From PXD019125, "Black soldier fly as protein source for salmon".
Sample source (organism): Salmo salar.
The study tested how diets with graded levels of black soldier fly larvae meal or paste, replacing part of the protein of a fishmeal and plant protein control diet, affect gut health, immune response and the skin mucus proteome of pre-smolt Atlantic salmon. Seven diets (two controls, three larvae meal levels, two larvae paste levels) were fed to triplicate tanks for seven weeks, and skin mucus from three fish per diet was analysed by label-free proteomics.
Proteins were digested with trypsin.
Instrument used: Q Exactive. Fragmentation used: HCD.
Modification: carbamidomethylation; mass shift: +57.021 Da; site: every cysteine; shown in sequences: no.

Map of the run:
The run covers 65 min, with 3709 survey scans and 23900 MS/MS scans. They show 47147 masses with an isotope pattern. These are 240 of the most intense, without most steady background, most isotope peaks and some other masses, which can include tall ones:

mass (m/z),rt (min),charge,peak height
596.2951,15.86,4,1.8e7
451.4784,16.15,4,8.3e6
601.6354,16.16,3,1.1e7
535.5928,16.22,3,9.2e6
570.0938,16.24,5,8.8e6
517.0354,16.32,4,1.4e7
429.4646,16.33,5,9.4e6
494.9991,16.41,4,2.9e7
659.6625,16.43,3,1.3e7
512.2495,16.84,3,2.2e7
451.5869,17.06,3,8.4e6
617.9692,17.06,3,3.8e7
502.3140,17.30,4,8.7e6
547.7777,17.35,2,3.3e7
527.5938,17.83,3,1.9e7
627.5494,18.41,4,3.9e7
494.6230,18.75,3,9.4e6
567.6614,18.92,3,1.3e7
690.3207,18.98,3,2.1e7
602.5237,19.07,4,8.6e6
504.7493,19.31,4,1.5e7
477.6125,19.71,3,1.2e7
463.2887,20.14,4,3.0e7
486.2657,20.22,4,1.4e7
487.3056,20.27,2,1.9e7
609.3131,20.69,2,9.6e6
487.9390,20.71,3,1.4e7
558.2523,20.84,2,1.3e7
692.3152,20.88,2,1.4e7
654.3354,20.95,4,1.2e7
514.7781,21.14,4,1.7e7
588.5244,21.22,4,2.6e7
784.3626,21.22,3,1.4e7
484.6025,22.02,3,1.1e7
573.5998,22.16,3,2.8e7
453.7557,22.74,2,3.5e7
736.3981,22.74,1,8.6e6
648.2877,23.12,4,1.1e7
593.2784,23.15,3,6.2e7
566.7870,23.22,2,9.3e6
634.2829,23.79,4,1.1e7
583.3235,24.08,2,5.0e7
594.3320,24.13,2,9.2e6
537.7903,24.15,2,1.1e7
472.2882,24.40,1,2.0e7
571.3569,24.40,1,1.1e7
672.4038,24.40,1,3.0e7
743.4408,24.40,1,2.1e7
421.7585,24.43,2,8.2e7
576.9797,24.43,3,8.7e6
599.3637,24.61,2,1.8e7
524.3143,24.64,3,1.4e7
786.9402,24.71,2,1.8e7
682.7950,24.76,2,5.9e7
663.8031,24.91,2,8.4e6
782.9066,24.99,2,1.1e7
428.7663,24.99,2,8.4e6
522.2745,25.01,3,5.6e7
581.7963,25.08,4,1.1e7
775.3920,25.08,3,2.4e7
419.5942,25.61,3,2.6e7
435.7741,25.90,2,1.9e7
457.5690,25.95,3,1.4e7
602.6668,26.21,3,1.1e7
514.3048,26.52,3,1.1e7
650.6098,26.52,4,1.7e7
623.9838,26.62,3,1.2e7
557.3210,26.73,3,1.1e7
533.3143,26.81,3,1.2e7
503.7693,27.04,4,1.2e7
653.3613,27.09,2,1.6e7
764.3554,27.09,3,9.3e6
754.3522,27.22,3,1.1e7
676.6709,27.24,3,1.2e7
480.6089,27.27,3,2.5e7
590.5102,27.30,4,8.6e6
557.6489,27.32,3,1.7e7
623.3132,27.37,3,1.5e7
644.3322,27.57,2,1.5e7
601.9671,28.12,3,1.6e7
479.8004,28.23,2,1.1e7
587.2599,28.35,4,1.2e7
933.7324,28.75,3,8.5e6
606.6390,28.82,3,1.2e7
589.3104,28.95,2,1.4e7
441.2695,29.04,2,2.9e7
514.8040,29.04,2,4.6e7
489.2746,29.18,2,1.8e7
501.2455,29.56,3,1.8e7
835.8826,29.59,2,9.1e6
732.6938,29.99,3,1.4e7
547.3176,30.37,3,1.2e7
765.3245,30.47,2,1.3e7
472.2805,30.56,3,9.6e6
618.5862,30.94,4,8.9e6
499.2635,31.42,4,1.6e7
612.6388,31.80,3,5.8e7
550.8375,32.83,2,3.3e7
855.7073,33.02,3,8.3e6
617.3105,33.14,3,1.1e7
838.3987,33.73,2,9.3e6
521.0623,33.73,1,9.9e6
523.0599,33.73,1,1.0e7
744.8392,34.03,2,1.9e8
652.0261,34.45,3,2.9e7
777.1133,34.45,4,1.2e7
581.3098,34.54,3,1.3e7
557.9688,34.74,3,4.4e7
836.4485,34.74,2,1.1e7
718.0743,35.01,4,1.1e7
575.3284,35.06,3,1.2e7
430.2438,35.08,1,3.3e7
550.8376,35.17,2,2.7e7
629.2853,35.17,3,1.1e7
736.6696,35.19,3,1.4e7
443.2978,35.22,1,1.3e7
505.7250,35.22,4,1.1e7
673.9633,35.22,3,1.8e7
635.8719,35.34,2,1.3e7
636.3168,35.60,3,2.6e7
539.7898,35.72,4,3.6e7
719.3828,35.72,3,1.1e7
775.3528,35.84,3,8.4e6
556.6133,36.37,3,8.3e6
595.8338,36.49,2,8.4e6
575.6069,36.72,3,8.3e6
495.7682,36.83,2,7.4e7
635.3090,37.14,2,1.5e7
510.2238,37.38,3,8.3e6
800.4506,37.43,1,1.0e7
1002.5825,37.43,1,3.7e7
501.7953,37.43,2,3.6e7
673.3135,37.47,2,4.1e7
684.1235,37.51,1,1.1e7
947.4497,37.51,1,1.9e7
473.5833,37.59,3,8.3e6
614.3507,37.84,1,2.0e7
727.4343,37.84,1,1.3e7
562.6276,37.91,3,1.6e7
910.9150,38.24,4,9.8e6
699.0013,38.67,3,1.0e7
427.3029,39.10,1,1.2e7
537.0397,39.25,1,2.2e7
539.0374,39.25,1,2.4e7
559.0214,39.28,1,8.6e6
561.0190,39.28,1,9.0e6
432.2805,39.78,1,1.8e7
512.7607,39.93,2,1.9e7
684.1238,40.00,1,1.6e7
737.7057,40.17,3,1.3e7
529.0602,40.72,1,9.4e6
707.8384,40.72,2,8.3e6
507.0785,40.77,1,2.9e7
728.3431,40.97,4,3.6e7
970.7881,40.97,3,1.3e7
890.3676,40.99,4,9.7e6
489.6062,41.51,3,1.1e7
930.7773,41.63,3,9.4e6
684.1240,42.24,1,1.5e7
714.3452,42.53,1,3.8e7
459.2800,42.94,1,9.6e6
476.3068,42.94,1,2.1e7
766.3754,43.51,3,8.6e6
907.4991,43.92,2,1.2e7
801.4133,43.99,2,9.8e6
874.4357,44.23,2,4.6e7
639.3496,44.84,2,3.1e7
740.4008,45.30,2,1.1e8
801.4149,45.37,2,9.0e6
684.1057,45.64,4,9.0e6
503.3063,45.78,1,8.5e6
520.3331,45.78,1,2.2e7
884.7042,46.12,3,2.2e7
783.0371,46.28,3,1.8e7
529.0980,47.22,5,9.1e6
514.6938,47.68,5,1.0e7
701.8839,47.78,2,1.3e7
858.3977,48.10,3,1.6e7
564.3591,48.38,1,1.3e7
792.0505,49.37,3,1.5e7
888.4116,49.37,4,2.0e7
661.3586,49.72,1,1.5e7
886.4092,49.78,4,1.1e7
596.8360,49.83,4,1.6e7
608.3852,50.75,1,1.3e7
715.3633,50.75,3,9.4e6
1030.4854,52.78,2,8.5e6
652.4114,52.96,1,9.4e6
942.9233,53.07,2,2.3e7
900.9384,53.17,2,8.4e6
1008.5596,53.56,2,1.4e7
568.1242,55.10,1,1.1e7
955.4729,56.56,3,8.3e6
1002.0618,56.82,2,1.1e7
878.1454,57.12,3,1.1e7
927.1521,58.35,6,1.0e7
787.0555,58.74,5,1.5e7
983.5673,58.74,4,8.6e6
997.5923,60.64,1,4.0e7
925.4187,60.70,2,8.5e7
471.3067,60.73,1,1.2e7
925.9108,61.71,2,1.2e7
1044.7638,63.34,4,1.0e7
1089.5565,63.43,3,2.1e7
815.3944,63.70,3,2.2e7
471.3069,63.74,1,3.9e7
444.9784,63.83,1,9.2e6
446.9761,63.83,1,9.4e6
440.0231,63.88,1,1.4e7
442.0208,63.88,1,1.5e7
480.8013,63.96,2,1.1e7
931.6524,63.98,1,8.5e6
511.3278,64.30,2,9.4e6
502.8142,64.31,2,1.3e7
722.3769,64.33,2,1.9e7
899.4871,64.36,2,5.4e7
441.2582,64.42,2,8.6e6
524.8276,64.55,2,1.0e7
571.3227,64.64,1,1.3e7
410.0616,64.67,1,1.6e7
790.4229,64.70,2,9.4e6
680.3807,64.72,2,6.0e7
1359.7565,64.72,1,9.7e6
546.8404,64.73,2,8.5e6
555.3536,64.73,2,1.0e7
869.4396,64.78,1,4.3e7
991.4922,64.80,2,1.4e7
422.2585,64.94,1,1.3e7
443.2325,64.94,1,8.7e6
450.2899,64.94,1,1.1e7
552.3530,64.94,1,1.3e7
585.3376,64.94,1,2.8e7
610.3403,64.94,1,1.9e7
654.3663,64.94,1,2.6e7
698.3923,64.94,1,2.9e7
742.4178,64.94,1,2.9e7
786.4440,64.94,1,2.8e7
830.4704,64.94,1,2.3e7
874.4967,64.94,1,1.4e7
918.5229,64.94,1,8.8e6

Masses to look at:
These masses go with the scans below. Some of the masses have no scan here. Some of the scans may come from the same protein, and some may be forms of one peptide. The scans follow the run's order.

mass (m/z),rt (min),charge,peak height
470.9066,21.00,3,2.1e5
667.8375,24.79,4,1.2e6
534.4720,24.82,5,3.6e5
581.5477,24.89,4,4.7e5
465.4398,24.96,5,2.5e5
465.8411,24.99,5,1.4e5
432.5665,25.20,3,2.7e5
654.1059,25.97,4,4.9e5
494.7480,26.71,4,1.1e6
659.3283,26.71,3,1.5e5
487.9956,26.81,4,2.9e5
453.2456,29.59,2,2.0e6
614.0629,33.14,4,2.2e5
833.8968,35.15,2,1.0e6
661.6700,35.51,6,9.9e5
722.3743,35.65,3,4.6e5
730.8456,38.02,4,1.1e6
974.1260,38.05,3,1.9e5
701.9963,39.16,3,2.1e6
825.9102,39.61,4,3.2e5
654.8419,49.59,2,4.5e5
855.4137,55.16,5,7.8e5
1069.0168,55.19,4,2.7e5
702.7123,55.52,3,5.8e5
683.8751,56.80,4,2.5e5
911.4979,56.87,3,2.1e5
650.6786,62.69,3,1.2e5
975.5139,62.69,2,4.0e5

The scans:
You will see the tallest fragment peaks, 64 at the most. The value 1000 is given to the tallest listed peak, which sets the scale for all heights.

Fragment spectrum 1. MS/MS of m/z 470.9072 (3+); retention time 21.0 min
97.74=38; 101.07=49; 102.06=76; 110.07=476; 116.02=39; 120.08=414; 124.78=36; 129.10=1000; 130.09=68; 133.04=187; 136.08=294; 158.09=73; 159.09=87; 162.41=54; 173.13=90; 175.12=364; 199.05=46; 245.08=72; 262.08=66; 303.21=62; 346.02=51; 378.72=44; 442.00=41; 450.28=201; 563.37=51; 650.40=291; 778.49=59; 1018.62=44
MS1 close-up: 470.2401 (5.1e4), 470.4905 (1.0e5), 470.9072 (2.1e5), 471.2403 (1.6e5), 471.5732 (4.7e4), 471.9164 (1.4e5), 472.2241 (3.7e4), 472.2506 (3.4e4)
Best match: CEDEVKSIFKR
Estimated probability: 0.99
Fragment ions:
97.74=38 "?"; 101.07=49 "?"; 102.06=76 "E immonium"; 110.07=476 "?"; 116.02=39 "?"; 120.08=414 "F immonium"; 124.78=36 "?"; 129.10=1000 "?"; 130.09=68 "?"; 133.04=187 "a1"; 136.08=294 "?"; 158.09=73 "y1-NH3"; 159.09=87 "?"; 162.41=54 "?"; 173.13=90 "?"; 175.12=364 "y1"; 199.05=46 "?"; 245.08=72 "internal-ED"; 262.08=66 "a2"; 303.21=62 "y2"; 346.02=51 "?"; 378.72=44 "?"; 442.00=41 "?"; 450.28=201 "y3"; 563.37=51 "y4"; 650.40=291 "y5"; 778.49=59 "y6"; 1018.62=44 "?"

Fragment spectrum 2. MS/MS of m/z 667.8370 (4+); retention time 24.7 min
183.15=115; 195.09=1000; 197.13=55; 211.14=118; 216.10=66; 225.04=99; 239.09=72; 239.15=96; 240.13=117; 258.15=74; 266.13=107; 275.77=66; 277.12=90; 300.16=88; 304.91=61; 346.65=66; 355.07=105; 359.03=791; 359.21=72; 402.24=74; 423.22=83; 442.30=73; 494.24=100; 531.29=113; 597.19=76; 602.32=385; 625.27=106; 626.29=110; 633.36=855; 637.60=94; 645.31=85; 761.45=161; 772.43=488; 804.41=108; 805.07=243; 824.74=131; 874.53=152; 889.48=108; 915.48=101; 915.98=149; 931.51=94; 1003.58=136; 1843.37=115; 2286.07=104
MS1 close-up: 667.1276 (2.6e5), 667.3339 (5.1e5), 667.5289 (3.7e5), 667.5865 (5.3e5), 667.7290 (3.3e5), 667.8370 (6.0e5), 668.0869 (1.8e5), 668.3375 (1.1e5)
Best match: GHADLMQHKEATSQEELKPLFEK at M+2
Estimated probability: 0.90
Fragment ions:
183.15=115 "?"; 195.09=1000 "b2"; 197.13=55 "?"; 211.14=118 "?"; 216.10=66 "?"; 225.04=99 "?"; 239.09=72 "?"; 239.15=96 "?"; 240.13=117 "?"; 258.15=74 "y2-H2O"; 266.13=107 "b3"; 275.77=66 "?"; 277.12=90 "?"; 300.16=88 "?"; 304.91=61 "?"; 346.65=66 "?"; 355.07=105 "?"; 359.03=791 "?"; 359.21=72 "?"; 402.24=74 "?"; 423.22=83 "y3"; 442.30=73 "?"; 494.24=100 "b5"; 531.29=113 "?"; 597.19=76 "?"; 602.32=385 "?"; 625.27=106 "b6"; 626.29=110 "?"; 633.36=855 "y5"; 637.60=94 "?"; 645.31=85 "?"; 761.45=161 "y6"; 772.43=488 "?"; 804.41=108 "?"; 805.07=243 "?"; 824.74=131 "y21+++"; 874.53=152 "y7"; 889.48=108 "?"; 915.48=101 "?"; 915.98=149 "?"; 931.51=94 "?"; 1003.58=136 "y8"; 1843.37=115 "?"; 2286.07=104 "?"

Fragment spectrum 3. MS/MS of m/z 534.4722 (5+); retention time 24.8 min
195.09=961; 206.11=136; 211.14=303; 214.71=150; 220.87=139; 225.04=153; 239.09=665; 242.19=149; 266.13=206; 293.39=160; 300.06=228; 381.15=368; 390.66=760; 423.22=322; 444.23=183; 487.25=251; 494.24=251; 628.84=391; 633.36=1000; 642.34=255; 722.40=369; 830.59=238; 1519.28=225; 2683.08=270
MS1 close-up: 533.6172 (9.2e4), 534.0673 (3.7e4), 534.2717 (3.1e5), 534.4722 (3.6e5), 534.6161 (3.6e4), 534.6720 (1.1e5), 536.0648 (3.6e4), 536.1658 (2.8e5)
Best match: GHADLMQHKEATSQEELKPLFEK at M+2
Estimated probability: 0.90
Fragment ions:
195.09=961 "b2"; 206.11=136 "?"; 211.14=303 "?"; 214.71=150 "?"; 220.87=139 "?"; 225.04=153 "?"; 239.09=665 "?"; 242.19=149 "?"; 266.13=206 "b3"; 293.39=160 "?"; 300.06=228 "?"; 381.15=368 "b4"; 390.66=760 "?"; 423.22=322 "y3"; 444.23=183 "?"; 487.25=251 "internal-PLFE"; 494.24=251 "b5"; 628.84=391 "?"; 633.36=1000 "y5"; 642.34=255 "?"; 722.40=369 "?"; 830.59=238 "?"; 1519.28=225 "?"; 2683.08=270 "?"

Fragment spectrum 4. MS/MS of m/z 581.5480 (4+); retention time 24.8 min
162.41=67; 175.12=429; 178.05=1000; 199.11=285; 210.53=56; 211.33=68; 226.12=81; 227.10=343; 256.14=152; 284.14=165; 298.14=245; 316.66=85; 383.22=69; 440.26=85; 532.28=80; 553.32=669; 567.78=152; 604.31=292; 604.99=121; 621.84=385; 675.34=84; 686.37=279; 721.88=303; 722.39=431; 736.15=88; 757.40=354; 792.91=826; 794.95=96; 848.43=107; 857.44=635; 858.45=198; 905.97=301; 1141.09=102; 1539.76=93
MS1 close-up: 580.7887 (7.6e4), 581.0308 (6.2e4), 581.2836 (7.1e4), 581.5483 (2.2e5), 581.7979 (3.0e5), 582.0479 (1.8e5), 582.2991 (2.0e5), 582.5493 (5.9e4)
Best match: AGPWTPEAAAEHPEAVRQLHR
Estimated probability: 0.99
Fragment ions:
162.41=67 "?"; 175.12=429 "y1"; 178.05=1000 "?"; 199.11=285 "internal-TP"; 210.53=56 "?"; 211.33=68 "?"; 226.12=81 "b3"; 227.10=343 "internal-PE"; 256.14=152 "internal-PW-CO"; 284.14=165 "internal-PW"; 298.14=245 "internal-PEA"; 316.66=85 "?"; 383.22=69 "?"; 440.26=85 "y7++"; 532.28=80 "?"; 553.32=669 "y4"; 567.78=152 "?"; 604.31=292 "y16+++"; 604.99=121 "?"; 621.84=385 "y10++"; 675.34=84 "?"; 686.37=279 "y11++"; 721.88=303 "y12++"; 722.39=431 "y12++ 13C"; 736.15=88 "?"; 757.40=354 "y13++"; 792.91=826 "y14++"; 794.95=96 "?"; 848.43=107 "y15-H2O++"; 857.44=635 "y15++"; 858.45=198 "?"; 905.97=301 "y16++"; 1141.09=102 "?"; 1539.76=93 "?"

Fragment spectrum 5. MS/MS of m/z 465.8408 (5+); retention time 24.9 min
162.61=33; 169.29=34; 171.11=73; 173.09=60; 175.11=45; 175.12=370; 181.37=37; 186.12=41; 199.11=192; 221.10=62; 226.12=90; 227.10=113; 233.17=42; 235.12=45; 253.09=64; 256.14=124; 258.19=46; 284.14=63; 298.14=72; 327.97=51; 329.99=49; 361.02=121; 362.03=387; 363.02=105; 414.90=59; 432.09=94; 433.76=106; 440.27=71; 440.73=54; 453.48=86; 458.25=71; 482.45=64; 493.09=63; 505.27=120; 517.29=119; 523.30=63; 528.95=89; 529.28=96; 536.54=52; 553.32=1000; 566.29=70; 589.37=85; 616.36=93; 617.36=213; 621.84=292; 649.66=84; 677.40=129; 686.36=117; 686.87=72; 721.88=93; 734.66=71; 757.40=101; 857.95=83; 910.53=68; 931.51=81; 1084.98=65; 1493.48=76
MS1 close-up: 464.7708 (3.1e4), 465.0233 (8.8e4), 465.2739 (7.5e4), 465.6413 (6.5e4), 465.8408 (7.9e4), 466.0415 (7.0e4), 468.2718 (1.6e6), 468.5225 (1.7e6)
Best match: AGPWTPEAAAEHPEAVRQLHR at M+2
Estimated probability: 0.90
Fragment ions:
162.61=33 "?"; 169.29=34 "?"; 171.11=73 "?"; 173.09=60 "?"; 175.11=45 "?"; 175.12=370 "y1"; 181.37=37 "?"; 186.12=41 "?"; 199.11=192 "?"; 221.10=62 "?"; 226.12=90 "b3"; 227.10=113 "?"; 233.17=42 "?"; 235.12=45 "?"; 253.09=64 "?"; 256.14=124 "?"; 258.19=46 "?"; 284.14=63 "?"; 298.14=72 "internal-PEA"; 327.97=51 "?"; 329.99=49 "?"; 361.02=121 "?"; 362.03=387 "?"; 363.02=105 "?"; 414.90=59 "y10+++"; 432.09=94 "?"; 433.76=106 "?"; 440.27=71 "y7++"; 440.73=54 "?"; 453.48=86 "?"; 458.25=71 "?"; 482.45=64 "?"; 493.09=63 "?"; 505.27=120 "y13+++"; 517.29=119 "?"; 523.30=63 "?"; 528.95=89 "y14+++"; 529.28=96 "y14+++ 13C"; 536.54=52 "?"; 553.32=1000 "y4"; 566.29=70 "?"; 589.37=85 "?"; 616.36=93 "?"; 617.36=213 "?"; 621.84=292 "y10++"; 649.66=84 "?"; 677.40=129 "?"; 686.36=117 "y11++"; 686.87=72 "?"; 721.88=93 "y12++"; 734.66=71 "?"; 757.40=101 "y13++"; 857.95=83 "?"; 910.53=68 "?"; 931.51=81 "?"; 1084.98=65 "?"; 1493.48=76 "?"

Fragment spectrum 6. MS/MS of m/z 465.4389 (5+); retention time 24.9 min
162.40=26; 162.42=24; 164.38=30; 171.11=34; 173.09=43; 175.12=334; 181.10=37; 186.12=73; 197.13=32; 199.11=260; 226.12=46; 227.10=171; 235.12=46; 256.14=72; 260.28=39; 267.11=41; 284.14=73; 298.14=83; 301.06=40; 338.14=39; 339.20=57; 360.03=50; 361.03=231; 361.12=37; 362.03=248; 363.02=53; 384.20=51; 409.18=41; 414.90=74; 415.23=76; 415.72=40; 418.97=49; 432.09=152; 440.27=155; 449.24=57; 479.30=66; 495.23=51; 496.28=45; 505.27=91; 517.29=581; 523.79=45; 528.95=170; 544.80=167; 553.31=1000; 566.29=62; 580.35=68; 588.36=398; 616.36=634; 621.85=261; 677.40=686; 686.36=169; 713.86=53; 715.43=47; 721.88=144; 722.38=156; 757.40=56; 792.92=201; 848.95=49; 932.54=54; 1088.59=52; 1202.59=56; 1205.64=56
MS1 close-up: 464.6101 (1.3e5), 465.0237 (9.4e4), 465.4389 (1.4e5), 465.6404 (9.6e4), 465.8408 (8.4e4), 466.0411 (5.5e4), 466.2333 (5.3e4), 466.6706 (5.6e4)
Same neutral mass as scan 4, at another charge and at about the same time. Shared peaks include that scan's b3, y1, y7++, y10++, y11++, y12++, y13++ and y14++.
Best match: AGPWTPEAAAEHPEAVRQLHR
Estimated probability: 0.90
Fragment ions:
162.40=26 "?"; 162.42=24 "?"; 164.38=30 "?"; 171.11=34 "?"; 173.09=43 "?"; 175.12=334 "y1"; 181.10=37 "?"; 186.12=73 "?"; 197.13=32 "?"; 199.11=260 "?"; 226.12=46 "b3"; 227.10=171 "?"; 235.12=46 "?"; 256.14=72 "?"; 260.28=39 "?"; 267.11=41 "?"; 284.14=73 "?"; 298.14=83 "internal-PEA"; 301.06=40 "?"; 338.14=39 "internal-AEH"; 339.20=57 "?"; 360.03=50 "?"; 361.03=231 "?"; 361.12=37 "?"; 362.03=248 "?"; 363.02=53 "?"; 384.20=51 "?"; 409.18=41 "internal-AAEH"; 414.90=74 "y10+++"; 415.23=76 "y10+++ 13C"; 415.72=40 "?"; 418.97=49 "?"; 432.09=152 "?"; 440.27=155 "y7++"; 449.24=57 "?"; 479.30=66 "?"; 495.23=51 "b5-H2O"; 496.28=45 "y8-NH3++"; 505.27=91 "y13+++"; 517.29=581 "?"; 523.79=45 "?"; 528.95=170 "y14+++"; 544.80=167 "y9-NH3++"; 553.31=1000 "?"; 566.29=62 "?"; 580.35=68 "?"; 588.36=398 "?"; 616.36=634 "?"; 621.85=261 "y10++"; 677.40=686 "?"; 686.36=169 "y11++"; 713.86=53 "?"; 715.43=47 "?"; 721.88=144 "y12++"; 722.38=156 "y12++ 13C"; 757.40=56 "y13++"; 792.92=201 "y14++"; 848.95=49 "?"; 932.54=54 "?"; 1088.59=52 "y9-NH3"; 1202.59=56 "?"; 1205.64=56 "?"

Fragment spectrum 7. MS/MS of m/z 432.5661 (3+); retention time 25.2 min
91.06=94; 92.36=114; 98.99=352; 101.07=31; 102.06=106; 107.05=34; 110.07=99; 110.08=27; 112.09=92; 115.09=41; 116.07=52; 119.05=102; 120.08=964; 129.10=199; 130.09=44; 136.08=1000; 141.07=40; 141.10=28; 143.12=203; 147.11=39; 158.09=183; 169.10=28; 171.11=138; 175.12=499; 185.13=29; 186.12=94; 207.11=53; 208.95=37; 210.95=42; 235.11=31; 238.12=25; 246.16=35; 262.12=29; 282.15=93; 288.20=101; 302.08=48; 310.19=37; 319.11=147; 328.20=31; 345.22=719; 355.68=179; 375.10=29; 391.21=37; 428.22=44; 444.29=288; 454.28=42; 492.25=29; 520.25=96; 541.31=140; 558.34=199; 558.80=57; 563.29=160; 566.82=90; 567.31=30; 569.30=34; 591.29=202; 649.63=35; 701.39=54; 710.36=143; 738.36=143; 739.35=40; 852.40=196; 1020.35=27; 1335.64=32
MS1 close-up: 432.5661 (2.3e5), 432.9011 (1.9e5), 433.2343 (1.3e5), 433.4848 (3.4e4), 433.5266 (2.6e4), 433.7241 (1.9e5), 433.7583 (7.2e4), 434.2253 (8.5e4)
Best match: YAREAFNVGIR
Estimated probability: 0.99
Fragment ions:
91.06=94 "?"; 92.36=114 "?"; 98.99=352 "?"; 101.07=31 "?"; 102.06=106 "E immonium"; 107.05=34 "?"; 110.07=99 "?"; 110.08=27 "?"; 112.09=92 "R-NH3 immonium"; 115.09=41 "?"; 116.07=52 "?"; 119.05=102 "?"; 120.08=964 "F immonium"; 129.10=199 "?"; 130.09=44 "?"; 136.08=1000 "Y immonium"; 141.07=40 "?"; 141.10=28 "?"; 143.12=203 "internal-GI-CO"; 147.11=39 "?"; 158.09=183 "y1-NH3"; 169.10=28 "?"; 171.11=138 "internal-GI"; 175.12=499 "y1"; 185.13=29 "?"; 186.12=94 "?"; 207.11=53 "a2"; 208.95=37 "?"; 210.95=42 "?"; 235.11=31 "b2"; 238.12=25 "?"; 246.16=35 "?"; 262.12=29 "internal-FN"; 282.15=93 "?"; 288.20=101 "y2"; 302.08=48 "?"; 310.19=37 "?"; 319.11=147 "?"; 328.20=31 "y3-NH3"; 345.22=719 "y3"; 355.68=179 "?"; 375.10=29 "?"; 391.21=37 "b3"; 428.22=44 "internal-AREA"; 444.29=288 "y4"; 454.28=42 "?"; 492.25=29 "a4"; 520.25=96 "b4"; 541.31=140 "y5-NH3"; 558.34=199 "y5"; 558.80=57 "?"; 563.29=160 "?"; 566.82=90 "y10++"; 567.31=30 "?"; 569.30=34 "?"; 591.29=202 "b5"; 649.63=35 "?"; 701.39=54 "?"; 710.36=143 "a6"; 738.36=143 "b6"; 739.35=40 "?"; 852.40=196 "b7"; 1020.35=27 "?"; 1335.64=32 "?"

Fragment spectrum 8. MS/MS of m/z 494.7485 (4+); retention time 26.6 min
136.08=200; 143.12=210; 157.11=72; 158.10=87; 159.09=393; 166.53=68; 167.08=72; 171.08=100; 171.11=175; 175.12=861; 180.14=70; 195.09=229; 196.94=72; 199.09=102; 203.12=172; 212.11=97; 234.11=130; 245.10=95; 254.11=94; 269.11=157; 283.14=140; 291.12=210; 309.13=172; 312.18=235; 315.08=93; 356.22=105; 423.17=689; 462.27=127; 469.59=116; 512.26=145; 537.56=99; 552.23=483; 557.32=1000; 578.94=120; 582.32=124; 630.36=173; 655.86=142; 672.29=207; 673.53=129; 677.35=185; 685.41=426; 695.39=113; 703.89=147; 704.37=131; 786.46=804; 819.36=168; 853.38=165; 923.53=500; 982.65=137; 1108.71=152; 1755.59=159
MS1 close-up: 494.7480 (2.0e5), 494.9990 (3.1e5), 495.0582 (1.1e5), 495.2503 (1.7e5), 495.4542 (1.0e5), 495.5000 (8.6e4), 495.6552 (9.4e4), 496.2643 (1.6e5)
Best match: HGNWGAGLEMHTKPWVR
Estimated probability: 0.99
Fragment ions:
136.08=200 "?"; 143.12=210 "internal-GL-CO"; 157.11=72 "y1-H2O"; 158.10=87 "?"; 159.09=393 "W immonium"; 166.53=68 "?"; 167.08=72 "?"; 171.08=100 "?"; 171.11=175 "internal-GL"; 175.12=861 "y1"; 180.14=70 "?"; 195.09=229 "b2"; 196.94=72 "?"; 199.09=102 "?"; 203.12=172 "?"; 212.11=97 "?"; 234.11=130 "?"; 245.10=95 "?"; 254.11=94 "?"; 269.11=157 "internal-MH"; 283.14=140 "?"; 291.12=210 "b3-H2O"; 309.13=172 "b3"; 312.18=235 "?"; 315.08=93 "?"; 356.22=105 "?"; 423.17=689 "?"; 462.27=127 "y7++"; 469.59=116 "?"; 512.26=145 "?"; 537.56=99 "?"; 552.23=483 "b5"; 557.32=1000 "y4"; 578.94=120 "?"; 582.32=124 "?"; 630.36=173 "?"; 655.86=142 "?"; 672.29=207 "?"; 673.53=129 "?"; 677.35=185 "y11++"; 685.41=426 "y5"; 695.39=113 "?"; 703.89=147 "?"; 704.37=131 "y12-NH3++"; 786.46=804 "y6"; 819.36=168 "?"; 853.38=165 "?"; 923.53=500 "y7"; 982.65=137 "?"; 1108.71=152 "?"; 1755.59=159 "?"

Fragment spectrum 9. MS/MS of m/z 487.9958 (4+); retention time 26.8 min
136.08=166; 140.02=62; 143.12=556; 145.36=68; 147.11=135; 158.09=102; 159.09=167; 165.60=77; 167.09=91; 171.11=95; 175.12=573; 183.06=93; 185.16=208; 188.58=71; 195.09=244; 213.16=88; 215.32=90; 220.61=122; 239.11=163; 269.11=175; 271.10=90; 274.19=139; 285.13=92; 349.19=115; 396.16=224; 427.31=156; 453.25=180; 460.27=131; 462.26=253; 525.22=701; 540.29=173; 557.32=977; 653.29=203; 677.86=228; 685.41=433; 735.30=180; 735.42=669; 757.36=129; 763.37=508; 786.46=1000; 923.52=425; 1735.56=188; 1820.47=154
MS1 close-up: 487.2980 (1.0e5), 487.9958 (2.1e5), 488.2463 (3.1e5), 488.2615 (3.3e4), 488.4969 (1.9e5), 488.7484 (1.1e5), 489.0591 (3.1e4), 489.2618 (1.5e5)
Best match: HGSWGAGLEMHTKPWVR
Estimated probability: 0.99
Fragment ions:
136.08=166 "?"; 140.02=62 "?"; 143.12=556 "internal-GL-CO"; 145.36=68 "?"; 147.11=135 "?"; 158.09=102 "y1-NH3"; 159.09=167 "W immonium"; 165.60=77 "?"; 167.09=91 "a2"; 171.11=95 "internal-GL"; 175.12=573 "y1"; 183.06=93 "?"; 185.16=208 "?"; 188.58=71 "?"; 195.09=244 "b2"; 213.16=88 "?"; 215.32=90 "?"; 220.61=122 "?"; 239.11=163 "internal-HT"; 269.11=175 "internal-MH"; 271.10=90 "?"; 274.19=139 "y2"; 285.13=92 "?"; 349.19=115 "?"; 396.16=224 "?"; 427.31=156 "?"; 453.25=180 "y7-H2O++"; 460.27=131 "y3"; 462.26=253 "y7++"; 525.22=701 "b5"; 540.29=173 "y4-NH3"; 557.32=977 "y4"; 653.29=203 "b7"; 677.86=228 "?"; 685.41=433 "y5"; 735.30=180 "?"; 735.42=669 "?"; 757.36=129 "?"; 763.37=508 "?"; 786.46=1000 "y6"; 923.52=425 "y7"; 1735.56=188 "?"; 1820.47=154 "?"

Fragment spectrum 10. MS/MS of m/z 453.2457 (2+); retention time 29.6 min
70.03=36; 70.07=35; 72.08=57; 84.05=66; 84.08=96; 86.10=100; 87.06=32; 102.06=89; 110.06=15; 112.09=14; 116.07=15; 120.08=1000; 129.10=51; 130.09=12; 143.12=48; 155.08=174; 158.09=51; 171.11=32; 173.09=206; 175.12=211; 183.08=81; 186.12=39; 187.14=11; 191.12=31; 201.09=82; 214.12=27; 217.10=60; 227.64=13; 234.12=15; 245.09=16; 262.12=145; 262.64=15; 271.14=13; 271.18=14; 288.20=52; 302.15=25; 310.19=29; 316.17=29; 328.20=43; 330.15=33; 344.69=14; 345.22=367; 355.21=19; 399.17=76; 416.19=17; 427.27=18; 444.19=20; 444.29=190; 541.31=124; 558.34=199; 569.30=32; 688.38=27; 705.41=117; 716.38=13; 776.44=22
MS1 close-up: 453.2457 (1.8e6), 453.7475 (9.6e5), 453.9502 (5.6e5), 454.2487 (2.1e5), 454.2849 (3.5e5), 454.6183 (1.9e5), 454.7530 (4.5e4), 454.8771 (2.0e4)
Compared with scan 7, the neutral mass is about 390.20 Da lighter. The peaks in common include scan 7's y1, y2, y3, y4 and y5. Moved by the same mass: that scan's b5 to 201.09 (b2 here).
Best match: EAFNVGIR
Estimated probability: 0.99
Fragment ions:
70.03=36 "?"; 70.07=35 "?"; 72.08=57 "V immonium"; 84.05=66 "E-H2O immonium"; 84.08=96 "?"; 86.10=100 "L/I immonium"; 87.06=32 "N immonium"; 102.06=89 "a1"; 110.06=15 "?"; 112.09=14 "R-NH3 immonium"; 116.07=15 "?"; 120.08=1000 "F immonium"; 129.10=51 "?"; 130.09=12 "?"; 143.12=48 "internal-GI-CO"; 155.08=174 "?"; 158.09=51 "y1-NH3"; 171.11=32 "internal-GI"; 173.09=206 "a2"; 175.12=211 "y1"; 183.08=81 "b2-H2O"; 186.12=39 "internal-NV-CO"; 187.14=11 "?"; 191.12=31 "?"; 201.09=82 "b2"; 214.12=27 "internal-NV"; 217.10=60 "?"; 227.64=13 "?"; 234.12=15 "internal-FN-CO"; 245.09=16 "?"; 262.12=145 "internal-FN"; 262.64=15 "?"; 271.14=13 "internal-NVG"; 271.18=14 "y2-NH3"; 288.20=52 "y2"; 302.15=25 "?"; 310.19=29 "?"; 316.17=29 "?"; 328.20=43 "y3-NH3"; 330.15=33 "b3-H2O"; 344.69=14 "y6-NH3++"; 345.22=367 "y3"; 355.21=19 "?"; 399.17=76 "?"; 416.19=17 "?"; 427.27=18 "y4-NH3"; 444.19=20 "b4-H2O"; 444.29=190 "y4"; 541.31=124 "y5-NH3"; 558.34=199 "y5"; 569.30=32 "?"; 688.38=27 "y6-NH3"; 705.41=117 "y6"; 716.38=13 "?"; 776.44=22 "y7"

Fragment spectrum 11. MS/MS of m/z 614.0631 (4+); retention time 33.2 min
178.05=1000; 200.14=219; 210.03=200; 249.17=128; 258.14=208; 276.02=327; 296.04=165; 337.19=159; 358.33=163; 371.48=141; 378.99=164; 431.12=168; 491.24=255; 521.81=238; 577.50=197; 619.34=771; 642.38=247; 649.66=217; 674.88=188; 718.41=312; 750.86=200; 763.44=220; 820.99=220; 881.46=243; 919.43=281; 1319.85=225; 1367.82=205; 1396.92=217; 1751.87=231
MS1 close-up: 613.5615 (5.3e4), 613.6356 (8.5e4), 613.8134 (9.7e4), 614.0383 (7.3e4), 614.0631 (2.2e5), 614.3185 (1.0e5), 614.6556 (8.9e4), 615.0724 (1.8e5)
Best match: NWRDKDQTEGLGVAYVSNSIAK at M+2
Estimated probability: 0.55
Fragment ions:
178.05=1000 "?"; 200.14=219 "y2-H2O"; 210.03=200 "?"; 249.17=128 "?"; 258.14=208 "y5-NH3++"; 276.02=327 "?"; 296.04=165 "?"; 337.19=159 "?"; 358.33=163 "?"; 371.48=141 "?"; 378.99=164 "?"; 431.12=168 "?"; 491.24=255 "?"; 521.81=238 "?"; 577.50=197 "?"; 619.34=771 "y6"; 642.38=247 "?"; 649.66=217 "?"; 674.88=188 "?"; 718.41=312 "y7"; 750.86=200 "?"; 763.44=220 "?"; 820.99=220 "?"; 881.46=243 "y8"; 919.43=281 "?"; 1319.85=225 "?"; 1367.82=205 "?"; 1396.92=217 "?"; 1751.87=231 "y17"

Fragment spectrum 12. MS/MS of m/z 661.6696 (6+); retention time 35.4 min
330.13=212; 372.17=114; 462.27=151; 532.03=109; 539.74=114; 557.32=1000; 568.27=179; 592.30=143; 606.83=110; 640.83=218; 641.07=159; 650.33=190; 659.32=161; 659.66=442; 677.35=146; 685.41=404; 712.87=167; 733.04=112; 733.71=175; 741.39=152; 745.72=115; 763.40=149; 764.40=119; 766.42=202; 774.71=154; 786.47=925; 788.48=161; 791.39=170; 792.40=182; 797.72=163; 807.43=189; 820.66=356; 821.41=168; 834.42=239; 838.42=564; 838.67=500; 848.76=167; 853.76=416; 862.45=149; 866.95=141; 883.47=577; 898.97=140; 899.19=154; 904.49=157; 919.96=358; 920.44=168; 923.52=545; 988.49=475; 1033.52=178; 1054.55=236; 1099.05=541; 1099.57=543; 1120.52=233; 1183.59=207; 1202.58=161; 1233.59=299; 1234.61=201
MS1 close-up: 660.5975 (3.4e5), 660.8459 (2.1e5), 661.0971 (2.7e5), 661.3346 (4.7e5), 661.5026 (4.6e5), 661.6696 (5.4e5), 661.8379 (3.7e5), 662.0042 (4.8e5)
Best match: AVAEELATERGYLPAASEKHGNWGAGLEMHTKPWVR at M+3
Estimated probability: 0.90
Fragment ions:
330.13=212 "internal-AEE"; 372.17=114 "internal-EEL"; 462.27=151 "y7++"; 532.03=109 "?"; 539.74=114 "?"; 557.32=1000 "y4"; 568.27=179 "?"; 592.30=143 "y9++"; 606.83=110 "?"; 640.83=218 "?"; 641.07=159 "?"; 650.33=190 "?"; 659.32=161 "y17+++"; 659.66=442 "y17+++ 13C"; 677.35=146 "y11++"; 685.41=404 "y5"; 712.87=167 "y12++"; 733.04=112 "?"; 733.71=175 "?"; 741.39=152 "y13++"; 745.72=115 "?"; 763.40=149 "?"; 764.40=119 "?"; 766.42=202 "?"; 774.71=154 "?"; 786.47=925 "y6"; 788.48=161 "?"; 791.39=170 "?"; 792.40=182 "?"; 797.72=163 "y21+++"; 807.43=189 "?"; 820.66=356 "?"; 821.41=168 "y22+++"; 834.42=239 "y14++"; 838.42=564 "?"; 838.67=500 "?"; 848.76=167 "?"; 853.76=416 "y23+++"; 862.45=149 "?"; 866.95=141 "?"; 883.47=577 "?"; 898.97=140 "?"; 899.19=154 "?"; 904.49=157 "?"; 919.96=358 "y16++"; 920.44=168 "?"; 923.52=545 "y7"; 988.49=475 "y17++"; 1033.52=178 "?"; 1054.55=236 "y8"; 1099.05=541 "?"; 1099.57=543 "?"; 1120.52=233 "?"; 1183.59=207 "y9"; 1202.58=161 "?"; 1233.59=299 "?"; 1234.61=201 "?"

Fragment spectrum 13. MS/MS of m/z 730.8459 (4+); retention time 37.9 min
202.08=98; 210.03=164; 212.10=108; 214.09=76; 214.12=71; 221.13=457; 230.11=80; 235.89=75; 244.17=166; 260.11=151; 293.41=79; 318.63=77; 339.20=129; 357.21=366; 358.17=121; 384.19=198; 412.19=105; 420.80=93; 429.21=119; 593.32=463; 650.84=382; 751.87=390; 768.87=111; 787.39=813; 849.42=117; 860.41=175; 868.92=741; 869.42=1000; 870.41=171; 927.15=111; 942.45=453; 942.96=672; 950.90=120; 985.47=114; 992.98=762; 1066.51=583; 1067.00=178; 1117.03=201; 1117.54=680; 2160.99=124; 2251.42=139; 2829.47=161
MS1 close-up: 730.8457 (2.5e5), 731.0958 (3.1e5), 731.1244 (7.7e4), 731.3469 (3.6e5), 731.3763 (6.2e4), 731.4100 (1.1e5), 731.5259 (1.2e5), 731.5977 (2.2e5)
Best match: AGSNVMQTFTFYASDDKLENRGNAQR
Estimated probability: 0.90
Fragment ions:
202.08=98 "internal-SN"; 210.03=164 "?"; 212.10=108 "internal-QT-H2O"; 214.09=76 "?"; 214.12=71 "internal-NV"; 221.13=457 "?"; 230.11=80 "internal-QT"; 235.89=75 "?"; 244.17=166 "?"; 260.11=151 "internal-MQ"; 293.41=79 "?"; 318.63=77 "?"; 339.20=129 "?"; 357.21=366 "internal-DKL"; 358.17=121 "?"; 384.19=198 "?"; 412.19=105 "b5-NH3"; 420.80=93 "?"; 429.21=119 "b5"; 593.32=463 "y10++"; 650.84=382 "y11++"; 751.87=390 "y13++"; 768.87=111 "?"; 787.39=813 "y14++"; 849.42=117 "?"; 860.41=175 "y15-NH3++"; 868.92=741 "y15++"; 869.42=1000 "y15++ 13C"; 870.41=171 "?"; 927.15=111 "?"; 942.45=453 "y16++"; 942.96=672 "y16++ 13C"; 950.90=120 "?"; 985.47=114 "?"; 992.98=762 "y17++"; 1066.51=583 "y18++"; 1067.00=178 "?"; 1117.03=201 "y19++"; 1117.54=680 "?"; 2160.99=124 "?"; 2251.42=139 "?"; 2829.47=161 "?"

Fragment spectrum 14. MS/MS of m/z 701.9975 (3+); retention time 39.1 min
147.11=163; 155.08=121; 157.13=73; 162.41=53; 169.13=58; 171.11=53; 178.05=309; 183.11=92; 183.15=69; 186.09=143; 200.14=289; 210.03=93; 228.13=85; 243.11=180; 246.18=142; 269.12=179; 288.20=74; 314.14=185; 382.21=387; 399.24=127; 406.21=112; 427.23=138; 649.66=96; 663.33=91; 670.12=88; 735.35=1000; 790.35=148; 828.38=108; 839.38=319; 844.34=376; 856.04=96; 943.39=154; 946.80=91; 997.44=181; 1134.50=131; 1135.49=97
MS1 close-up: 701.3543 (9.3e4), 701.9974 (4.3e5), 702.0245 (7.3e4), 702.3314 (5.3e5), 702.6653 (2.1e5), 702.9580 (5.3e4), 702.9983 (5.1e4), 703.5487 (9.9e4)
Best match: AGANIVGINCHFDPMTCVK
Estimated probability: 0.90
Fragment ions:
147.11=163 "y1"; 155.08=121 "?"; 157.13=73 "?"; 162.41=53 "?"; 169.13=58 "?"; 171.11=53 "internal-GI"; 178.05=309 "?"; 183.11=92 "?"; 183.15=69 "?"; 186.09=143 "internal-AN"; 200.14=289 "internal-NI-CO"; 210.03=93 "?"; 228.13=85 "internal-NI"; 243.11=180 "internal-GAN"; 246.18=142 "y2"; 269.12=179 "?"; 288.20=74 "?"; 314.14=185 "b4"; 382.21=387 "?"; 399.24=127 "a5"; 406.21=112 "y3"; 427.23=138 "b5"; 649.66=96 "?"; 663.33=91 "?"; 670.12=88 "?"; 735.35=1000 "y6"; 790.35=148 "b15-H2O++"; 828.38=108 "?"; 839.38=319 "y14++"; 844.34=376 "?"; 856.04=96 "?"; 943.39=154 "?"; 946.80=91 "?"; 997.44=181 "y8"; 1134.50=131 "y9"; 1135.49=97 "?"

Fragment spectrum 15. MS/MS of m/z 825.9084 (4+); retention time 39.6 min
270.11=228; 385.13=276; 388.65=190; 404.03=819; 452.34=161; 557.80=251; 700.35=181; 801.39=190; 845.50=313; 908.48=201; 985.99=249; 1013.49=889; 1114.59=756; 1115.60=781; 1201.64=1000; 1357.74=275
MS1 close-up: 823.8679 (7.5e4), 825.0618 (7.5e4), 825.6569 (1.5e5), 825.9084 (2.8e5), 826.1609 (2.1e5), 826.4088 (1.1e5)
Best match: TSGKPVCASLCIGPDGDLNGVSPGDCAVRLVK at M+1
Estimated probability: 0.55
Fragment ions:
270.11=228 "internal-GPD"; 385.13=276 "internal-PDGD"; 388.65=190 "?"; 404.03=819 "?"; 452.34=161 "?"; 557.80=251 "y10++"; 700.35=181 "?"; 801.39=190 "b8"; 845.50=313 "y7"; 908.48=201 "?"; 985.99=249 "?"; 1013.49=889 "y20++"; 1114.59=756 "y10"; 1115.60=781 "?"; 1201.64=1000 "y11"; 1357.74=275 "y13"

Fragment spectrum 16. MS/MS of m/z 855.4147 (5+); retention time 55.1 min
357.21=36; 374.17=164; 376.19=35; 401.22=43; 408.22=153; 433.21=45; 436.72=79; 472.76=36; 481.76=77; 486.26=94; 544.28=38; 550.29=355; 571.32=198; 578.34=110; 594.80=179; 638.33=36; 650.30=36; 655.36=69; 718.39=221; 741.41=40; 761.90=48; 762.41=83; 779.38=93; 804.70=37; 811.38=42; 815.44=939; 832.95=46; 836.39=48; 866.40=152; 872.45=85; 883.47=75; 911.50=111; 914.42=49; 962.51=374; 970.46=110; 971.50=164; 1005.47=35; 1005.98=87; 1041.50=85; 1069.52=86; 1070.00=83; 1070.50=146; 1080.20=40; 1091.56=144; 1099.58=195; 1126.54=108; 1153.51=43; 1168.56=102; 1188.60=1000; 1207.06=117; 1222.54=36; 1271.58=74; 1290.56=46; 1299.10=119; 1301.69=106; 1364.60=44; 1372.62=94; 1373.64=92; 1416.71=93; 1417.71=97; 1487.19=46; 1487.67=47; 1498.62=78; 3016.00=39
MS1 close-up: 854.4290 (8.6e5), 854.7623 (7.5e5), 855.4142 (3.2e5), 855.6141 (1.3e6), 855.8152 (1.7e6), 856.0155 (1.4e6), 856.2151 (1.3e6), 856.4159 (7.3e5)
Best match: AGLKAHYMVQPLAFHTPDCNCQGFIDLPEFPFGLEPR
Estimated probability: 0.99
Fragment ions:
357.21=36 "?"; 374.17=164 "internal-PEF"; 376.19=35 "internal-FID"; 401.22=43 "y3"; 408.22=153 "y7++"; 433.21=45 "internal-GFID"; 436.72=79 "b8++"; 472.76=36 "y8-H2O++"; 481.76=77 "y8++"; 486.26=94 "b9++"; 544.28=38 "internal-PFGLE"; 550.29=355 "b10++"; 571.32=198 "y5"; 578.34=110 "b6"; 594.80=179 "y10++"; 638.33=36 "?"; 650.30=36 "?"; 655.36=69 "b12++"; 718.39=221 "y6"; 741.41=40 "b7"; 761.90=48 "?"; 762.41=83 "?"; 779.38=93 "?"; 804.70=37 "b21+++"; 811.38=42 "?"; 815.44=939 "y7"; 832.95=46 "b15++"; 836.39=48 "?"; 866.40=152 "b23+++"; 872.45=85 "b8"; 883.47=75 "b16++"; 911.50=111 "?"; 914.42=49 "?"; 962.51=374 "y8"; 970.46=110 "?"; 971.50=164 "b9"; 1005.47=35 "?"; 1005.98=87 "?"; 1041.50=85 "?"; 1069.52=86 "b19++"; 1070.00=83 "?"; 1070.50=146 "?"; 1080.20=40 "?"; 1091.56=144 "y9"; 1099.58=195 "b10"; 1126.54=108 "b20++"; 1153.51=43 "?"; 1168.56=102 "?"; 1188.60=1000 "y10"; 1207.06=117 "?"; 1222.54=36 "?"; 1271.58=74 "?"; 1290.56=46 "b23-NH3++"; 1299.10=119 "b23++"; 1301.69=106 "y11"; 1364.60=44 "y23-H2O++"; 1372.62=94 "b24++"; 1373.64=92 "y23++"; 1416.71=93 "y12"; 1417.71=97 "y12 13C"; 1487.19=46 "?"; 1487.67=47 "?"; 1498.62=78 "?"; 3016.00=39 "?"

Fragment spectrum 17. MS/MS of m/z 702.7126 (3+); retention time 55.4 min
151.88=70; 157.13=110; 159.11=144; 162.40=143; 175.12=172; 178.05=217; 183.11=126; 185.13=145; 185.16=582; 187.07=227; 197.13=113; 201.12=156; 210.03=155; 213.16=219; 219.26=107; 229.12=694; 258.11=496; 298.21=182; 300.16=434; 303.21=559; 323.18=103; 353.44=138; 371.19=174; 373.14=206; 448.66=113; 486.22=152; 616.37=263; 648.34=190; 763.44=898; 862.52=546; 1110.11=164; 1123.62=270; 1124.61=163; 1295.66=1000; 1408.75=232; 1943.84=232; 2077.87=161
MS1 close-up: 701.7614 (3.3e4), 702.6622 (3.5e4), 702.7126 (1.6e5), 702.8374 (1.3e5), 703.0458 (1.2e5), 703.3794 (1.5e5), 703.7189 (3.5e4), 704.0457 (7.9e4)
Best match: LDAGEIVIGDGGFVFALEKR
Estimated probability: 0.99
Fragment ions:
151.88=70 "?"; 157.13=110 "internal-AL-CO"; 159.11=144 "?"; 162.40=143 "?"; 175.12=172 "y1"; 178.05=217 "?"; 183.11=126 "?"; 185.13=145 "internal-AL"; 185.16=582 "internal-IV-CO"; 187.07=227 "internal-DA"; 197.13=113 "?"; 201.12=156 "a2"; 210.03=155 "?"; 213.16=219 "internal-IV"; 219.26=107 "?"; 229.12=694 "b2"; 258.11=496 "internal-AGE"; 298.21=182 "?"; 300.16=434 "b3"; 303.21=559 "y2"; 323.18=103 "?"; 353.44=138 "?"; 371.19=174 "internal-AGEI"; 373.14=206 "internal-DAGE"; 448.66=113 "?"; 486.22=152 "b5"; 616.37=263 "y5"; 648.34=190 "y12++"; 763.44=898 "y6"; 862.52=546 "y7"; 1110.11=164 "?"; 1123.62=270 "y10"; 1124.61=163 "?"; 1295.66=1000 "y12"; 1408.75=232 "y13"; 1943.84=232 "?"; 2077.87=161 "?"

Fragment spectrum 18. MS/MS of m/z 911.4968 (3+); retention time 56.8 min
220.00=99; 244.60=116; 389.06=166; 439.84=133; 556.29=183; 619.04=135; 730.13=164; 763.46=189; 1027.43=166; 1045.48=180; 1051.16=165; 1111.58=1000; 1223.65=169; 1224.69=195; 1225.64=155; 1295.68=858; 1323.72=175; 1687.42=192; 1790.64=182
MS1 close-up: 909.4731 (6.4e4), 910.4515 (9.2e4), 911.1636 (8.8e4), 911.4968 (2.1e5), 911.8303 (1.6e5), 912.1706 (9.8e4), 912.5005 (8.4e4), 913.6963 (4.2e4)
Best match: NILERLDAGEIVIGDGGFVFALEKR at M+1
Estimated probability: 0.60
Fragment ions:
220.00=99 "?"; 244.60=116 "?"; 389.06=166 "?"; 439.84=133 "?"; 556.29=183 "b10++"; 619.04=135 "?"; 730.13=164 "?"; 763.46=189 "y6"; 1027.43=166 "?"; 1045.48=180 "?"; 1051.16=165 "?"; 1111.58=1000 "b10"; 1223.65=169 "?"; 1224.69=195 "?"; 1225.64=155 "?"; 1295.68=858 "y12"; 1323.72=175 "?"; 1687.42=192 "?"; 1790.64=182 "?"

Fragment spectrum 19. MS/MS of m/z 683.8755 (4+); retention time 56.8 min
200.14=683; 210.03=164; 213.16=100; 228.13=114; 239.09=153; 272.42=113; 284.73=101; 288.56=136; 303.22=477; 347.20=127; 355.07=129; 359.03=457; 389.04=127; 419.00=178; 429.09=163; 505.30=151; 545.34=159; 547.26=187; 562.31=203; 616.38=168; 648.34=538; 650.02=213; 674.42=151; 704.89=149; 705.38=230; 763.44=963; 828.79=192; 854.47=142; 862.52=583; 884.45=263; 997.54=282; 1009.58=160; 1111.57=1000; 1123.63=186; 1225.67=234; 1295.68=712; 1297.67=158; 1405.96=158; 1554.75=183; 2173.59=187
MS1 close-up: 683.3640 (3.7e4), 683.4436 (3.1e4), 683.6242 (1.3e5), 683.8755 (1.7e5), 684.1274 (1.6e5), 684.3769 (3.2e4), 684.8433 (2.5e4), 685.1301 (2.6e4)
Best match: NILERLDAGEIVIGDGGFVFALEKR at M+1
Estimated probability: 0.99
Fragment ions:
200.14=683 "a2"; 210.03=164 "?"; 213.16=100 "internal-IV"; 228.13=114 "b2"; 239.09=153 "?"; 272.42=113 "?"; 284.73=101 "?"; 288.56=136 "?"; 303.22=477 "y2"; 347.20=127 "?"; 355.07=129 "?"; 359.03=457 "?"; 389.04=127 "?"; 419.00=178 "?"; 429.09=163 "?"; 505.30=151 "y8++"; 545.34=159 "y4"; 547.26=187 "?"; 562.31=203 "y10++"; 616.38=168 "y5"; 648.34=538 "y12++"; 650.02=213 "?"; 674.42=151 "?"; 704.89=149 "y13++"; 705.38=230 "?"; 763.44=963 "y6"; 828.79=192 "?"; 854.47=142 "b7"; 862.52=583 "y7"; 884.45=263 "?"; 997.54=282 "?"; 1009.58=160 "y8"; 1111.57=1000 "b10"; 1123.63=186 "y10"; 1225.67=234 "?"; 1295.68=712 "y12"; 1297.67=158 "?"; 1405.96=158 "?"; 1554.75=183 "?"; 2173.59=187 "?"

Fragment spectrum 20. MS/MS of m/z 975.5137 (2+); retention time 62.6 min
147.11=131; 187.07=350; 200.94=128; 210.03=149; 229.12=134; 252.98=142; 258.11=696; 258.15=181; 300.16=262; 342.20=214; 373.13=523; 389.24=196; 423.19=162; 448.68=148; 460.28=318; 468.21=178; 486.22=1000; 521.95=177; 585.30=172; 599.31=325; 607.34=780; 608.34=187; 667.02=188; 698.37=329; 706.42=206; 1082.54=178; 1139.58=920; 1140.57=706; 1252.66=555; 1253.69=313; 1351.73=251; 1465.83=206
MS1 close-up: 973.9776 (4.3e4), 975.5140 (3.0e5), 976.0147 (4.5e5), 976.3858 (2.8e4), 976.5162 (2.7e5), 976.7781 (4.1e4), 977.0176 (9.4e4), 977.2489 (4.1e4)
Compared with scan 17, this peptide measures about 156.10 Da lighter. Shared peaks include scan 17's b2, b3 and b5. Moved by the same mass: that scan's y2 to 147.11 (y1 here), y5 to 460.28 (y4 here), y6 to 607.34 (y5 here), y7 to 706.42 (y6 here), y12 to 1139.58 (y11 here).
Best match: LDAGEIVIGDGGFVFALEK
Estimated probability: 0.99
Fragment ions:
147.11=131 "y1"; 187.07=350 "internal-DA"; 200.94=128 "?"; 210.03=149 "?"; 229.12=134 "b2"; 252.98=142 "?"; 258.11=696 "internal-AGE"; 258.15=181 "y2-H2O"; 300.16=262 "b3"; 342.20=214 "internal-EIV"; 373.13=523 "internal-DAGE"; 389.24=196 "y3"; 423.19=162 "?"; 448.68=148 "?"; 460.28=318 "y4"; 468.21=178 "b5-H2O"; 486.22=1000 "b5"; 521.95=177 "?"; 585.30=172 "?"; 599.31=325 "b6"; 607.34=780 "y5"; 608.34=187 "?"; 667.02=188 "?"; 698.37=329 "b7"; 706.42=206 "y6"; 1082.54=178 "y10"; 1139.58=920 "y11"; 1140.57=706 "?"; 1252.66=555 "y12"; 1253.69=313 "?"; 1351.73=251 "y13"; 1465.83=206 "?"

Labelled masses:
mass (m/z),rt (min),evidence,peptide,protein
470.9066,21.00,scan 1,CEDEVKSIFKR,bhmt
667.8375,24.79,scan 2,GHADLMQHKEATSQEELKPLFEK at M+2,bhmt
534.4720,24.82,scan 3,GHADLMQHKEATSQEELKPLFEK at M+2,bhmt
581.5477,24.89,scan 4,AGPWTPEAAAEHPEAVRQLHR,bhmt
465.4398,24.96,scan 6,AGPWTPEAAAEHPEAVRQLHR,bhmt
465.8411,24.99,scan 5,AGPWTPEAAAEHPEAVRQLHR at M+2,bhmt
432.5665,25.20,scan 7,YAREAFNVGIR,bhmt
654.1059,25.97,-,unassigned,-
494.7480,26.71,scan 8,HGNWGAGLEMHTKPWVR,bhmt
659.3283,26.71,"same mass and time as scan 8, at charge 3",HGNWGAGLEMHTKPWVR,bhmt
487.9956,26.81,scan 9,HGSWGAGLEMHTKPWVR,a variant or close relative of bhmt
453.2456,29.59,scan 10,EAFNVGIR,bhmt
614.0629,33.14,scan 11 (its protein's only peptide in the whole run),NWRDKDQTEGLGVAYVSNSIAK at M+2 (uncertain),"Gelsolin (A0A1S3KZK5), if the peptide is right (rests on one peptide)"
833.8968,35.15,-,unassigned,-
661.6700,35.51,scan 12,AVAEELATERGYLPAASEKHGNWGAGLEMHTKPWVR at M+3,bhmt
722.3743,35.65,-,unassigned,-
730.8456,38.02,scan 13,AGSNVMQTFTFYASDDKLENRGNAQR,bhmt
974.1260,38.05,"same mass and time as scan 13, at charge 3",AGSNVMQTFTFYASDDKLENRGNAQR,bhmt
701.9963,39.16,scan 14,AGANIVGINCHFDPMTCVK,bhmt
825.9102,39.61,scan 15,TSGKPVCASLCIGPDGDLNGVSPGDCAVRLVK at M+1 (uncertain),"bhmt, if the peptide is right"
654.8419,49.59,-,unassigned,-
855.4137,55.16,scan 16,AGLKAHYMVQPLAFHTPDCNCQGFIDLPEFPFGLEPR,bhmt
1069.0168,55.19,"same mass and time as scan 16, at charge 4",AGLKAHYMVQPLAFHTPDCNCQGFIDLPEFPFGLEPR,bhmt
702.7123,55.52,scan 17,LDAGEIVIGDGGFVFALEKR,bhmt
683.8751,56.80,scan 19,NILERLDAGEIVIGDGGFVFALEKR at M+1,bhmt
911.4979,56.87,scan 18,NILERLDAGEIVIGDGGFVFALEKR at M+1 (uncertain),"bhmt, if the peptide is right"
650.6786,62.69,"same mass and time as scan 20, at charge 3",LDAGEIVIGDGGFVFALEK,bhmt
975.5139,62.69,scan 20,LDAGEIVIGDGGFVFALEK,bhmt

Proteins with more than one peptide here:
- Scans 1, 2, 3, 4, 5, 6, 7, 8, 9, 10, 12, 13, 14, 16, 17, 19 and 20: 14 peptides of Betaine--homocysteine S-methyltransferase 1 (bhmt, B5DGE7) or of its close relatives. Scans 15 and 18 may belong here too.